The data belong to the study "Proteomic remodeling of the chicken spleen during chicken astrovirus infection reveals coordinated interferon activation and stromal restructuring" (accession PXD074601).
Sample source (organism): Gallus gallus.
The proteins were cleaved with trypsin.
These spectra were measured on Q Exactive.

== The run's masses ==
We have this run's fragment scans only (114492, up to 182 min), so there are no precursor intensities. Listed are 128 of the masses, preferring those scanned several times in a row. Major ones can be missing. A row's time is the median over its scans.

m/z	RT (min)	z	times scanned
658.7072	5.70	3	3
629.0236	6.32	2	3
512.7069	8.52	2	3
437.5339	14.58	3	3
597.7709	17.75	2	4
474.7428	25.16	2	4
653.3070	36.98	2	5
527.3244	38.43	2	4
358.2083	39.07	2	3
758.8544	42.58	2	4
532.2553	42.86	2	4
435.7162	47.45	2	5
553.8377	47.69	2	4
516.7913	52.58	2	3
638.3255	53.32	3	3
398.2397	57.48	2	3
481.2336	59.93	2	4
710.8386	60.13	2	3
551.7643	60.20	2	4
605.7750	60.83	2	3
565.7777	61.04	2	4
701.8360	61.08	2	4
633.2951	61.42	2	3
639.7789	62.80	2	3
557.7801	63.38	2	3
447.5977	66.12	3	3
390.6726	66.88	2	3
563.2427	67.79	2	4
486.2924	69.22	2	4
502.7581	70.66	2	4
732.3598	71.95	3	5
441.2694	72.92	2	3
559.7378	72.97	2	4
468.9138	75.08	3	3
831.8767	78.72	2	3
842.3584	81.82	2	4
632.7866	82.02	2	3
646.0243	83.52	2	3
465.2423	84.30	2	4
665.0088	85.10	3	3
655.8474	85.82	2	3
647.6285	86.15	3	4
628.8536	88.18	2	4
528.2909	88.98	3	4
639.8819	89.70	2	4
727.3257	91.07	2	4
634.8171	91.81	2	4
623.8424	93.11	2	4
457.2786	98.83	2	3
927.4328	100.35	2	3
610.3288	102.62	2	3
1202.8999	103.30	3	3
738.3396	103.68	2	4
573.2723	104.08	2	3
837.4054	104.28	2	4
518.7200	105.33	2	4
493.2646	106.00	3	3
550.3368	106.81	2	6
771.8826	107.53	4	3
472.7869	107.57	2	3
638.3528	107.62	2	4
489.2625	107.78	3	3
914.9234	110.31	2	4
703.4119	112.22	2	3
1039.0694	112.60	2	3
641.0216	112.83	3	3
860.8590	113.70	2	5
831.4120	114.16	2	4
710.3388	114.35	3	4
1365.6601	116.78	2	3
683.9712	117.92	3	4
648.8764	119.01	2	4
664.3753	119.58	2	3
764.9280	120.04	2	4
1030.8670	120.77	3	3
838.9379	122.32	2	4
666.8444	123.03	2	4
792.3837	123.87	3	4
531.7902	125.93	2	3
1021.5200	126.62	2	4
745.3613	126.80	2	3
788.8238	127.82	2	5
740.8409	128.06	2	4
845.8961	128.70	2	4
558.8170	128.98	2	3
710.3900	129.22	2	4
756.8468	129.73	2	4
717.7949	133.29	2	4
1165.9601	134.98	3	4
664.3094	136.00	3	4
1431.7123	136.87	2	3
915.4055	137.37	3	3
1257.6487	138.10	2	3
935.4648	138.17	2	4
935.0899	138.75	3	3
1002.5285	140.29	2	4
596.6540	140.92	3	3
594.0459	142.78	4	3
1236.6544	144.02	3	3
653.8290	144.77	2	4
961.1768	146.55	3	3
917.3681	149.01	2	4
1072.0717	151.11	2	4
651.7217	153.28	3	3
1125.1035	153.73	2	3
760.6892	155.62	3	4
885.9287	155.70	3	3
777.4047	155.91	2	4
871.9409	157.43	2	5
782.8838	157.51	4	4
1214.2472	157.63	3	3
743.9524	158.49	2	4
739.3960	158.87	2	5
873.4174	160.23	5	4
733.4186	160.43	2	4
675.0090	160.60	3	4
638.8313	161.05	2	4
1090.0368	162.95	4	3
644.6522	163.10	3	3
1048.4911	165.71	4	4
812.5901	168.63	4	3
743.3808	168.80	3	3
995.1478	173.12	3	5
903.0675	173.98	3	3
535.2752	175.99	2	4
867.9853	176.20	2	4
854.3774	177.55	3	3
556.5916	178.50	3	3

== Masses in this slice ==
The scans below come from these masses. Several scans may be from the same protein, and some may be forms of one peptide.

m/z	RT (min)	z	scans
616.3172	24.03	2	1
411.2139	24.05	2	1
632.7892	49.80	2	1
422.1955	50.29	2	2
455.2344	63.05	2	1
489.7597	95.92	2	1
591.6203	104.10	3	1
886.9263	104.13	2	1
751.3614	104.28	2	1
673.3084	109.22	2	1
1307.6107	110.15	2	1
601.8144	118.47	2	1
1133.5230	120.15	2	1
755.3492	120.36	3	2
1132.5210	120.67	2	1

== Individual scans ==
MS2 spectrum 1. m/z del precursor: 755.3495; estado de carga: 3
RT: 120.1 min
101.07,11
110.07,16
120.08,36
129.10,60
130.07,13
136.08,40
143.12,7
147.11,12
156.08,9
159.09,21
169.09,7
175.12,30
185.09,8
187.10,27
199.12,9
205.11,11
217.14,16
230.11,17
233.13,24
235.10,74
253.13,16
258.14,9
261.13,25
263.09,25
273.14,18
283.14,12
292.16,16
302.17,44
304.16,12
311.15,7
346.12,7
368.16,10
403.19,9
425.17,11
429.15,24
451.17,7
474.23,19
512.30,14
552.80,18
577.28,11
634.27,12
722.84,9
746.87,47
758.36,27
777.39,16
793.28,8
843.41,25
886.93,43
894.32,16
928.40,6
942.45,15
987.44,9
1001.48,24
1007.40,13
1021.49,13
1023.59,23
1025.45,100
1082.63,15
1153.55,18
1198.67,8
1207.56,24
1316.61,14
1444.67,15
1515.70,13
Peak annotations:
175.12,y1
425.17,y3
928.40,y7
1025.45,y8
1153.55,y9
577.28,y9^2+
1316.61,y10
1444.67,y12
722.84,y12^2+
1515.70,y13
758.36,y13^2+
843.41,y15^2+
886.93,y16^2+
1001.48,y18^2+
263.09,b2
942.45,y17-NH3^2+
346.12,b3-H2O
235.10,a2
230.11,int TQ
101.07,imm. Q
120.08,imm. F
136.08,imm. Y
Sequence: C(mmts)LTQSGIAGAYKPFNLETC(mmts)R (99%)

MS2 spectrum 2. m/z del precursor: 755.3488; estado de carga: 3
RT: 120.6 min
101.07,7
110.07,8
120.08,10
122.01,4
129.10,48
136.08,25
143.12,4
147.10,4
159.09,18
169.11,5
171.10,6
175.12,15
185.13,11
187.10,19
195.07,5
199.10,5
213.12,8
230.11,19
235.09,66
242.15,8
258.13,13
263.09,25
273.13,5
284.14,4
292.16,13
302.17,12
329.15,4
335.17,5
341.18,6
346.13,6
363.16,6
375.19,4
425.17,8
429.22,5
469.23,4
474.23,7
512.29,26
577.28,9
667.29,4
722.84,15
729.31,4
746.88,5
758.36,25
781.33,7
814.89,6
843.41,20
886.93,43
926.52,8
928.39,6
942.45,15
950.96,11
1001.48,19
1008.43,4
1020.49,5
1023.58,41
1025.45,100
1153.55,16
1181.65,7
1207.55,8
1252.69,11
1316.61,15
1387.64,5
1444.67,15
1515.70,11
Same precursor as scan 1. Shared peaks include that scan's y10, y12, y12^2+, y13, y13^2+, y15^2+, y16^2+ and y18^2+.
Peak annotations:
175.12,y1
425.17,y3
667.29,y5
781.33,y6
928.39,y7
1025.45,y8
1153.55,y9
577.28,y9^2+
1316.61,y10
1387.64,y11
1444.67,y12
722.84,y12^2+
1515.70,y13
758.36,y13^2+
814.89,y14^2+
843.41,y15^2+
886.93,y16^2+
950.96,y17^2+
1001.48,y18^2+
263.09,b2
1008.43,y8-NH3
942.45,y17-NH3^2+
122.01,a1
235.09,a2
230.11,int TQ
242.15,int GIA
101.07,imm. Q
120.08,imm. F
136.08,imm. Y
Sequence: C(mmts)LTQSGIAGAYKPFNLETC(mmts)R (99%)

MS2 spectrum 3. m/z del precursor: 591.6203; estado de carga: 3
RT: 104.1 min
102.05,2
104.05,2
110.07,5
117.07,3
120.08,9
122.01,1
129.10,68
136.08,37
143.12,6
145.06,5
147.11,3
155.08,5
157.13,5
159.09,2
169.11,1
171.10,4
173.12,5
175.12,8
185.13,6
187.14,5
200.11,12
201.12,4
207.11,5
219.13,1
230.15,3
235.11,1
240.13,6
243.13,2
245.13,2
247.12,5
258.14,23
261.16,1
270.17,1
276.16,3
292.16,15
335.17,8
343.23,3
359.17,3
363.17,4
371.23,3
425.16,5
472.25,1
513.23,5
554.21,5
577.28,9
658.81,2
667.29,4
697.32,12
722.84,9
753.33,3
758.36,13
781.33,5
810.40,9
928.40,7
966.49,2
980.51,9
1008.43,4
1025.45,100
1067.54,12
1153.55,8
Relative to scan 2, this peptide measures about 491.19 Da lighter. Shared peaks include scan 2's y5, y6, y7, y8, y9, y9^2+, y12^2+ and y13^2+.
Peak annotations:
175.12,y1
425.16,y3
554.21,y4
667.29,y5
781.33,y6
928.40,y7
1025.45,y8
513.23,y8^2+
1153.55,y9
577.28,y9^2+
658.81,y10^2+
722.84,y12^2+
758.36,y13^2+
145.06,b2
258.14,b3
1008.43,y8-NH3
240.13,b3-H2O
230.15,a3
207.11,int AY-CO
235.11,int AY
243.13,int LE
245.13,int PF
359.17,int PFN
363.17,int AGAY
472.25,int PFNL
120.08,imm. F
136.08,imm. Y
Sequence: SGIAGAYKPFNLETC(mmts)R (99%)

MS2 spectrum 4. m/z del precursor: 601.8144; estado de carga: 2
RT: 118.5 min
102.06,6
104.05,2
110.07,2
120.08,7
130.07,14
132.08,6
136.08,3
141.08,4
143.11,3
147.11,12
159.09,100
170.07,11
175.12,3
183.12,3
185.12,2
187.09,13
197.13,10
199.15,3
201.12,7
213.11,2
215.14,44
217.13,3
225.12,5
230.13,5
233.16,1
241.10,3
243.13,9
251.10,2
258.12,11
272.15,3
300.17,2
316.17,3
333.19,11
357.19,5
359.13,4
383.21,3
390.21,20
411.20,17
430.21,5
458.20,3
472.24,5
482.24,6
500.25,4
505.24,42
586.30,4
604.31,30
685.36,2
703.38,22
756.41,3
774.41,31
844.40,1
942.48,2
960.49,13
Peak annotations:
147.11,y1
333.19,y2
390.21,y3
505.24,y4
604.31,y5
703.38,y6
774.41,y7
960.49,y8
243.13,b2
500.25,b4
316.17,y2-NH3
472.24,y8-NH3^2+
225.12,b2-H2O
411.20,b3-H2O
482.24,b4-H2O
102.06,a1
215.14,a2
230.13,int WA-CO
258.12,int WA
300.17,int LW
357.19,int WAV
359.13,int N(deam)GW
458.20,int VN(deam)GW
159.09,imm. W
Sequence: ELWAVVN(deam)GWK (99%)

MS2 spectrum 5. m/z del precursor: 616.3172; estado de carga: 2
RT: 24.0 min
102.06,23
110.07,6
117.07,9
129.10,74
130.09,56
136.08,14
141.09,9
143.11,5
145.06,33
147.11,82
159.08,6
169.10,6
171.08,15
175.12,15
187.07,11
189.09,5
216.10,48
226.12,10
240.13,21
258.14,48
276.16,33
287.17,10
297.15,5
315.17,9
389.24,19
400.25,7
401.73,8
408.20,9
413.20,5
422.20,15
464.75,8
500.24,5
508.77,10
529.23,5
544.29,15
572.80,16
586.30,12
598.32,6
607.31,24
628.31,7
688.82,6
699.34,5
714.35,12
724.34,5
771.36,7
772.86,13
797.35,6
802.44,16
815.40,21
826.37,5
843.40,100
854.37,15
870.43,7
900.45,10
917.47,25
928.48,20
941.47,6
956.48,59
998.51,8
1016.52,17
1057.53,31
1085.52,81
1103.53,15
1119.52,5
Peak annotations:
147.11,y1
276.16,y2
389.24,y3
802.44,y6
401.73,y6^2+
917.47,y7
508.77,y8^2+
544.29,y9^2+
572.80,y10^2+
145.06,b2
216.10,b3
315.17,b4
586.30,b6
714.35,b7
843.40,b8
422.20,b8^2+
956.48,b9
1085.52,b10
130.09,y1-NH3
258.14,y2-H2O
900.45,y7-NH3
826.37,b8-NH3
413.20,b8-H2O^2+
117.07,a2
815.40,a8
928.48,a9
1057.53,a10
607.31,precursor-H2O^2+
529.23,int DRQE
102.06,imm. E
Sequence: SGAVDRQELEK (99%)

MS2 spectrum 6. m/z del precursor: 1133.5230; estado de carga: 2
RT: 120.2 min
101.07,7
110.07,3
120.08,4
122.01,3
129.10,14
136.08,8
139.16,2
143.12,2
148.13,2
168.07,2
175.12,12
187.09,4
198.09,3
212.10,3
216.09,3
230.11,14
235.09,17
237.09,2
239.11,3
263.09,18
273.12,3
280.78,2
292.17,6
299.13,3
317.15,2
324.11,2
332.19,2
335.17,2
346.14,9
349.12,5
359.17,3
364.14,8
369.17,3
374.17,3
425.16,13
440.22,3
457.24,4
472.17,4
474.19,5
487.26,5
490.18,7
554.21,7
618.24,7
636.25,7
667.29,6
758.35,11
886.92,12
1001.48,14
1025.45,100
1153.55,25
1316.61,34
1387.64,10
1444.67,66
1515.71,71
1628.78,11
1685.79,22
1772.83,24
Peak annotations:
175.12,y1
324.11,y2
425.16,y3
554.21,y4
667.29,y5
1025.45,y8
1153.55,y9
1316.61,y10
1387.64,y11
1444.67,y12
1515.71,y13
758.35,y13^2+
1628.78,y14
1685.79,y15
1772.83,y16
886.92,y16^2+
1001.48,y18^2+
263.09,b2
364.14,b3
636.25,b6
474.19,b4-H2O
618.24,b6-H2O
122.01,a1
235.09,a2
230.11,int TQ
273.12,int QSG
292.17,int YK
299.13,int TQS-H2O
317.15,int TQS
359.17,int PFN
374.17,int TQSG
101.07,imm. Q
120.08,imm. F
136.08,imm. Y
Sequence: C(mmts)LTQSGIAGAYKPFNLETC(mmts)R as its M+2 isotope (99%)

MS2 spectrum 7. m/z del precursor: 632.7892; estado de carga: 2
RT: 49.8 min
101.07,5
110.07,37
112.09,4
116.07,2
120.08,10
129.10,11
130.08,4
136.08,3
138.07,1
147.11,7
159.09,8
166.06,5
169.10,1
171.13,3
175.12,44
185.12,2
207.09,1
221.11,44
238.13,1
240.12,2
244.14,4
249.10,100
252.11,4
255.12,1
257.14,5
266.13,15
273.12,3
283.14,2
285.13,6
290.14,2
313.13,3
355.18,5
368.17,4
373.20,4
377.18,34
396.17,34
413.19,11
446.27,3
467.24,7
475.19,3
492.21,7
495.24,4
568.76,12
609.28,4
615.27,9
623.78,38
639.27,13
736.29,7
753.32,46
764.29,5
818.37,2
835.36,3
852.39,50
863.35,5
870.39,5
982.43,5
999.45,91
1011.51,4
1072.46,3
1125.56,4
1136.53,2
Peak annotations:
175.12,y1
290.14,y2
377.18,y3
492.21,y4
639.27,y5
753.32,y6
852.39,y7
999.45,y8
568.76,y9^2+
266.13,b2
413.19,b3
273.12,y2-NH3
736.29,y6-NH3
835.36,y7-NH3
982.43,y8-NH3
249.10,b2-NH3
396.17,b3-NH3
495.24,b4-NH3
609.28,b5-NH3
870.39,b7-H2O
1072.46,b9-H2O
238.13,a2
623.78,precursor-H2O^2+
257.14,int HF-CO
285.13,int HF
110.07,imm. H
112.09,imm. R-NH3
120.08,imm. F
Sequence: QHFVNFDSDR (99%)

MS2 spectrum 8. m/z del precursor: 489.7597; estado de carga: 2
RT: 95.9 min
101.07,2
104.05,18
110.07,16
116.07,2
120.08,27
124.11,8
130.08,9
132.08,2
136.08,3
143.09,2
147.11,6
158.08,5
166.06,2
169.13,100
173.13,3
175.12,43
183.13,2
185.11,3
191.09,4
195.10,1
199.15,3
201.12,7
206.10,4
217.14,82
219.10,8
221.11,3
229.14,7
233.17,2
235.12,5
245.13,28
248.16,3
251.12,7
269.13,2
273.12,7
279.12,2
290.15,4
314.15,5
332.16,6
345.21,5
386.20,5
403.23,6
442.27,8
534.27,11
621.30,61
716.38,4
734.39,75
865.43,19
Peak annotations:
175.12,y1
290.15,y2
403.23,y3
534.27,y4
621.30,y5
734.39,y6
865.43,y7
245.13,b2
273.12,y2-NH3
386.20,y3-NH3
716.38,y6-H2O
217.14,a2
201.12,int IS
314.15,int MIS-H2O
332.16,int MIS
104.05,imm. M
Sequence: LMISMLDR (99%)

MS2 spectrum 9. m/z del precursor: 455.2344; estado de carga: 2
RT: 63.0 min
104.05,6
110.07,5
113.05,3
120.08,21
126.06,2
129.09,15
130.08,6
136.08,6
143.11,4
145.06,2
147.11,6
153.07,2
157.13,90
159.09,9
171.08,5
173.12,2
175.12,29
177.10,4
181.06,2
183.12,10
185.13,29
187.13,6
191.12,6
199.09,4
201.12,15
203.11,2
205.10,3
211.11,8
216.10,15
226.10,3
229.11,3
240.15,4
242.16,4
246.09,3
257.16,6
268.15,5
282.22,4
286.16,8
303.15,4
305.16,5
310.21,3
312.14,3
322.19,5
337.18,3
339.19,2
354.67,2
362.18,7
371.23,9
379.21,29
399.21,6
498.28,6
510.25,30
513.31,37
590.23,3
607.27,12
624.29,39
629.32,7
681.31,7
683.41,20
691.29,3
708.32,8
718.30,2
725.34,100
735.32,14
Peak annotations:
175.12,y1
322.19,y2
379.21,y3
510.25,y4
624.29,y5
725.34,y6
185.13,b2
305.16,y2-NH3
362.18,y3-NH3
607.27,y5-NH3
708.32,y6-NH3
157.13,a2
177.10,int GF-CO
205.10,int GF
216.10,int TN
246.09,int NM
104.05,imm. M
120.08,imm. F
Sequence: ALTNMGFR (99%)

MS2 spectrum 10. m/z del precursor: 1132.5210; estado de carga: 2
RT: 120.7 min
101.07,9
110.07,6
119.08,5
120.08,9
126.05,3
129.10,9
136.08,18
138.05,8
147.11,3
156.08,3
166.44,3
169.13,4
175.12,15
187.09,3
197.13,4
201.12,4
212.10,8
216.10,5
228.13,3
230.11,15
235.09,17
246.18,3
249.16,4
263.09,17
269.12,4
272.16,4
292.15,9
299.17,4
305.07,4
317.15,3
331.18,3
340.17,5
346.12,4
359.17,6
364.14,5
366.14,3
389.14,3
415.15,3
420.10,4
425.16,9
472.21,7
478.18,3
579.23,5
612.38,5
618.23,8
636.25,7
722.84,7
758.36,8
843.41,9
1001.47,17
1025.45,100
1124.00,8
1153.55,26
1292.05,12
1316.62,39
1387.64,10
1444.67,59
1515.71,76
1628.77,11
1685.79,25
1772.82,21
The same neutral mass as scan 1, at another charge. The peaks in common include that scan's y9, y10, y12, y12^2+, y13, y13^2+, y15^2+ and y18^2+.
Peak annotations:
175.12,y1
425.16,y3
1025.45,y8
1153.55,y9
1316.62,y10
1387.64,y11
1444.67,y12
722.84,y12^2+
1515.71,y13
758.36,y13^2+
1685.79,y15
843.41,y15^2+
1001.47,y18^2+
263.09,b2
364.14,b3
579.23,b5
636.25,b6
346.12,b3-H2O
618.23,b6-H2O
235.09,a2
1124.00,precursor-NH3^2+
212.10,int TQ-H2O
216.10,int QS
228.13,int NL
230.11,int TQ
299.17,int GIAG
317.15,int TQS
359.17,int PFN
101.07,imm. Q
120.08,imm. F
136.08,imm. Y
Sequence: C(mmts)LTQSGIAGAYKPFNLETC(mmts)R (99%)

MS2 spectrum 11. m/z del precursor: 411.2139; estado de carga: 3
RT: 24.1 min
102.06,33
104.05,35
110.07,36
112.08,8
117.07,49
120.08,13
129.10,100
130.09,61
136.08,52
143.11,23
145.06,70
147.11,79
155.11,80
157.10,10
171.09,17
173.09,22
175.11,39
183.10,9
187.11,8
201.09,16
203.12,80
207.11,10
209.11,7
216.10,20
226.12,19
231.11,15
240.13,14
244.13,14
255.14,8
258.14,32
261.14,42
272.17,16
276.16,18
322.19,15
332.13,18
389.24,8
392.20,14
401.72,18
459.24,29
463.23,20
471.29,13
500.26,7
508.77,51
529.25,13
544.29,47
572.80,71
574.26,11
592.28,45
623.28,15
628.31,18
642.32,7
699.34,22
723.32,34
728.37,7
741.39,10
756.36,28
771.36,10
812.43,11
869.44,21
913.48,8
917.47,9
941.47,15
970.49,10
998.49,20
The same neutral mass as scan 5, in a different charge state and at about the same time. Shared peaks include that scan's b3, y2, y3, y6^2+, y7, y8^2+, y9^2+ and y10^2+.
Peak annotations:
276.16,y2
389.24,y3
401.72,y6^2+
917.47,y7
459.24,y7^2+
508.77,y8^2+
544.29,y9^2+
572.80,y10^2+
145.06,b2
216.10,b3
130.09,y1-NH3
258.14,y2-H2O
500.26,y8-NH3^2+
117.07,a2
102.06,imm. E
Sequence: SGAVDRQELEK (99%)
Likely also present: VMEAMNK, 2+, precursor 411.70. Ions: y3 392.20, y4 463.23, y5 592.28, y6 723.32

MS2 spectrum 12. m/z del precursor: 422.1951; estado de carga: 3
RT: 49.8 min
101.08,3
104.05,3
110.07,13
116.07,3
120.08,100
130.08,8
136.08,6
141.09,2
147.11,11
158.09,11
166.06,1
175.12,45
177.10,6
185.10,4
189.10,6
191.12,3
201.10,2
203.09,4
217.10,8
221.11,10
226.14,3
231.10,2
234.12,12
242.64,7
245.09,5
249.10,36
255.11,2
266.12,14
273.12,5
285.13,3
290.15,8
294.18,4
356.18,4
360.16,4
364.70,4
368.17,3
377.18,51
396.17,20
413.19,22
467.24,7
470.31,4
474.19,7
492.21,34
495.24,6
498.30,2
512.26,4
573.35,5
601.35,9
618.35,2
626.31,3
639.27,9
Same neutral mass as scan 7, at another charge and at about the same time. Recurring here: that scan's b2, b3, y2, y3, y4 and y5.
Peak annotations:
290.15,y2
377.18,y3
189.10,y3^2+
492.21,y4
639.27,y5
266.12,b2
413.19,b3
512.26,b4
626.31,b5
273.12,y2-NH3
360.16,y3-NH3
474.19,y4-H2O
249.10,b2-NH3
396.17,b3-NH3
495.24,b4-NH3
285.13,int HF
110.07,imm. H
120.08,imm. F
Sequence: QHFVNFDSDR (99%)

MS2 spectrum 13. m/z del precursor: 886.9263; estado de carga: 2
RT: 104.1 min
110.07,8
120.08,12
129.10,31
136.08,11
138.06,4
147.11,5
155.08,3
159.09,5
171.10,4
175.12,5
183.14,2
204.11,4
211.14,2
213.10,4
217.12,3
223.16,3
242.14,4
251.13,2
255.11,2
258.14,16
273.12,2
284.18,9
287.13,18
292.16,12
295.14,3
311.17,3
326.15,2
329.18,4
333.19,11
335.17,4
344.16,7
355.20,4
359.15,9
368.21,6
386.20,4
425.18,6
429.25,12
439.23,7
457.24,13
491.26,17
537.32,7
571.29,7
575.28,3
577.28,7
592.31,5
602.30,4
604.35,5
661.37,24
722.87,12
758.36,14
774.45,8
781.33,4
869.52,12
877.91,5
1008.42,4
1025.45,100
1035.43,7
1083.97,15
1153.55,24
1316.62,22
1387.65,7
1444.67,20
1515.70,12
The same neutral mass as scan 3, in a different charge state and at about the same time. Shared peaks include that scan's b3, y1, y6, y8, y9, y9^2+ and y13^2+.
Peak annotations:
175.12,y1
781.33,y6
1025.45,y8
1153.55,y9
577.28,y9^2+
1316.62,y10
1387.65,y11
1444.67,y12
1515.70,y13
758.36,y13^2+
258.14,b3
329.18,b4
386.20,b5
457.24,b6
1008.42,y8-NH3
311.17,b4-H2O
439.23,b6-H2O
602.30,b7-H2O
429.25,a6
120.08,imm. F
136.08,imm. Y
Sequence: SGIAGAYKPFNLETC(mmts)R (99%)

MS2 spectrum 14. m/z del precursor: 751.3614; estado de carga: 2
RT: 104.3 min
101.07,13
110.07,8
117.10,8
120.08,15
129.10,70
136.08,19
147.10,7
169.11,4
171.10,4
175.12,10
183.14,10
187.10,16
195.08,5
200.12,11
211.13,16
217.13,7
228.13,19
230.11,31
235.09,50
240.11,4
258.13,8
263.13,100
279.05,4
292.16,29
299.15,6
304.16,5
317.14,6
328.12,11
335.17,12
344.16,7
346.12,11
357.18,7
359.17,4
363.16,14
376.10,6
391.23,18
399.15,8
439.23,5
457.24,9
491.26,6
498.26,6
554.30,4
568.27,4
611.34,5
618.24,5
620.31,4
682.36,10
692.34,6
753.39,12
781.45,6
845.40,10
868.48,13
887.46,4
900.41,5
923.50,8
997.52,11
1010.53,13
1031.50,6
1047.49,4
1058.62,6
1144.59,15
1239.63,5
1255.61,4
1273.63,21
Relative to scan 2, the neutral mass is about 762.32 Da lighter. Shifted by that mass: that scan's y9 to 391.23 (y3 here), y10 to 554.30 (y4 here), y12 to 682.36 (y6 here), y13 to 753.39 (y7 here).
Peak annotations:
391.23,y3
554.30,y4
682.36,y6
753.39,y7
923.50,y9
1010.53,y10
1239.63,y12
346.12,b3-H2O
618.24,b6-H2O
235.09,a2
317.14,int TQS
363.16,int AGAY
101.07,imm. Q
120.08,imm. F
136.08,imm. Y
Sequence: C(mmts)LTQSGIAGAYKPF (95%)

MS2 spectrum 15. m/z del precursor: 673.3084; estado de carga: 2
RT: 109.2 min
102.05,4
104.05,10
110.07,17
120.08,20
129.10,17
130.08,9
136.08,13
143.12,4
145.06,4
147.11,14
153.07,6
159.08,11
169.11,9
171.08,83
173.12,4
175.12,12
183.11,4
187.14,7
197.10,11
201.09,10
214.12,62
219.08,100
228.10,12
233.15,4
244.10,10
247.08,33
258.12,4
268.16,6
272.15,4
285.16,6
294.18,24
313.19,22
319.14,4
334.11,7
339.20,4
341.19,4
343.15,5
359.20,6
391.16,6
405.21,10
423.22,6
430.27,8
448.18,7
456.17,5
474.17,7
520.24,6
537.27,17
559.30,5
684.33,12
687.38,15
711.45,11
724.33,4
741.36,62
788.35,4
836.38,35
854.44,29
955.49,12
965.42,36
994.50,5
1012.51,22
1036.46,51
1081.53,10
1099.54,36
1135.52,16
Peak annotations:
147.11,y1
294.18,y2
423.22,y3
537.27,y4
684.33,y5
741.36,y6
854.44,y7
955.49,y8
1012.51,y9
1099.54,y10
247.08,b2
520.24,y4-NH3
724.33,y6-NH3
994.50,y9-H2O
1081.53,y10-H2O
474.17,b5-H2O
219.08,a2
145.06,int SG
319.14,int GFN
359.20,int SGTL
391.16,int FNE
448.18,int GFNE
104.05,imm. M
120.08,imm. F
Sequence: DMSGTLGFNEFK (99%)

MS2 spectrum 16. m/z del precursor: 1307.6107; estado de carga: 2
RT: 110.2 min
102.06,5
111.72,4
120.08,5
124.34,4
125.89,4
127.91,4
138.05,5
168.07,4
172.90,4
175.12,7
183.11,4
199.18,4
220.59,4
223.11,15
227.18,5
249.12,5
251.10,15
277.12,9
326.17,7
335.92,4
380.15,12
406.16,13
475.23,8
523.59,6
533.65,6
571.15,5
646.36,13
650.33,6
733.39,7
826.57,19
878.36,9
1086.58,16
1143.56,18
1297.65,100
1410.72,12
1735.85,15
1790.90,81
Peak annotations:
646.36,y6
733.39,y7
1143.56,y11
1297.65,y13
1410.72,y14
277.12,b2
406.16,b3
249.12,a2
326.17,int PEV
102.06,imm. E
120.08,imm. F
Sequence: FEEVEDEPEVIPGPPSESPGMLTK as its M+1 isotope (90%)

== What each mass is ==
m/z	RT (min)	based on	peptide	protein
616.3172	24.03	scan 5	SGAVDRQELEK	EF-hand domain-containing protein (Q5ZM28)
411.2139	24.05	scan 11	SGAVDRQELEK	EF-hand domain-containing protein (Q5ZM28)
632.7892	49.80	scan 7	QHFVNFDSDR	EF-hand domain-containing protein (Q5ZM28)
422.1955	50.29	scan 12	QHFVNFDSDR	EF-hand domain-containing protein (Q5ZM28)
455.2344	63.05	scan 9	ALTNMGFR	EF-hand domain-containing protein (Q5ZM28)
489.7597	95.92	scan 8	LMISMLDR	EF-hand domain-containing protein (Q5ZM28)
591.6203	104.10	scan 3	SGIAGAYKPFNLETC(mmts)R	EF-hand domain-containing protein (Q5ZM28)
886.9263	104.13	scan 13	SGIAGAYKPFNLETC(mmts)R	EF-hand domain-containing protein (Q5ZM28)
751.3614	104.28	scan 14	C(mmts)LTQSGIAGAYKPF	EF-hand domain-containing protein (Q5ZM28)
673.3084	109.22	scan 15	DMSGTLGFNEFK	EF-hand domain-containing protein (Q5ZM28)
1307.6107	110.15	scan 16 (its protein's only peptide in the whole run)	FEEVEDEPEVIPGPPSESPGMLTK as its M+1 isotope	PRPF3 (rests on one peptide)
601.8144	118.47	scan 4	ELWAVVN(deam)GWK	EF-hand domain-containing protein (Q5ZM28)
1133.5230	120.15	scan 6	C(mmts)LTQSGIAGAYKPFNLETC(mmts)R as its M+2 isotope	EF-hand domain-containing protein (Q5ZM28)
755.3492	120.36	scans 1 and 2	C(mmts)LTQSGIAGAYKPFNLETC(mmts)R	EF-hand domain-containing protein (Q5ZM28)
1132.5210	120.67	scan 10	C(mmts)LTQSGIAGAYKPFNLETC(mmts)R	EF-hand domain-containing protein (Q5ZM28)

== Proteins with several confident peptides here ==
- Scans 1, 2, 3, 4, 5, 6, 7, 8, 9, 10, 11, 12, 13, 14 and 15: 9 peptides of EF-hand domain-containing protein (RCJMB04_3f15, Q5ZM28). These scans cover residues 57-135 of its 198 residues.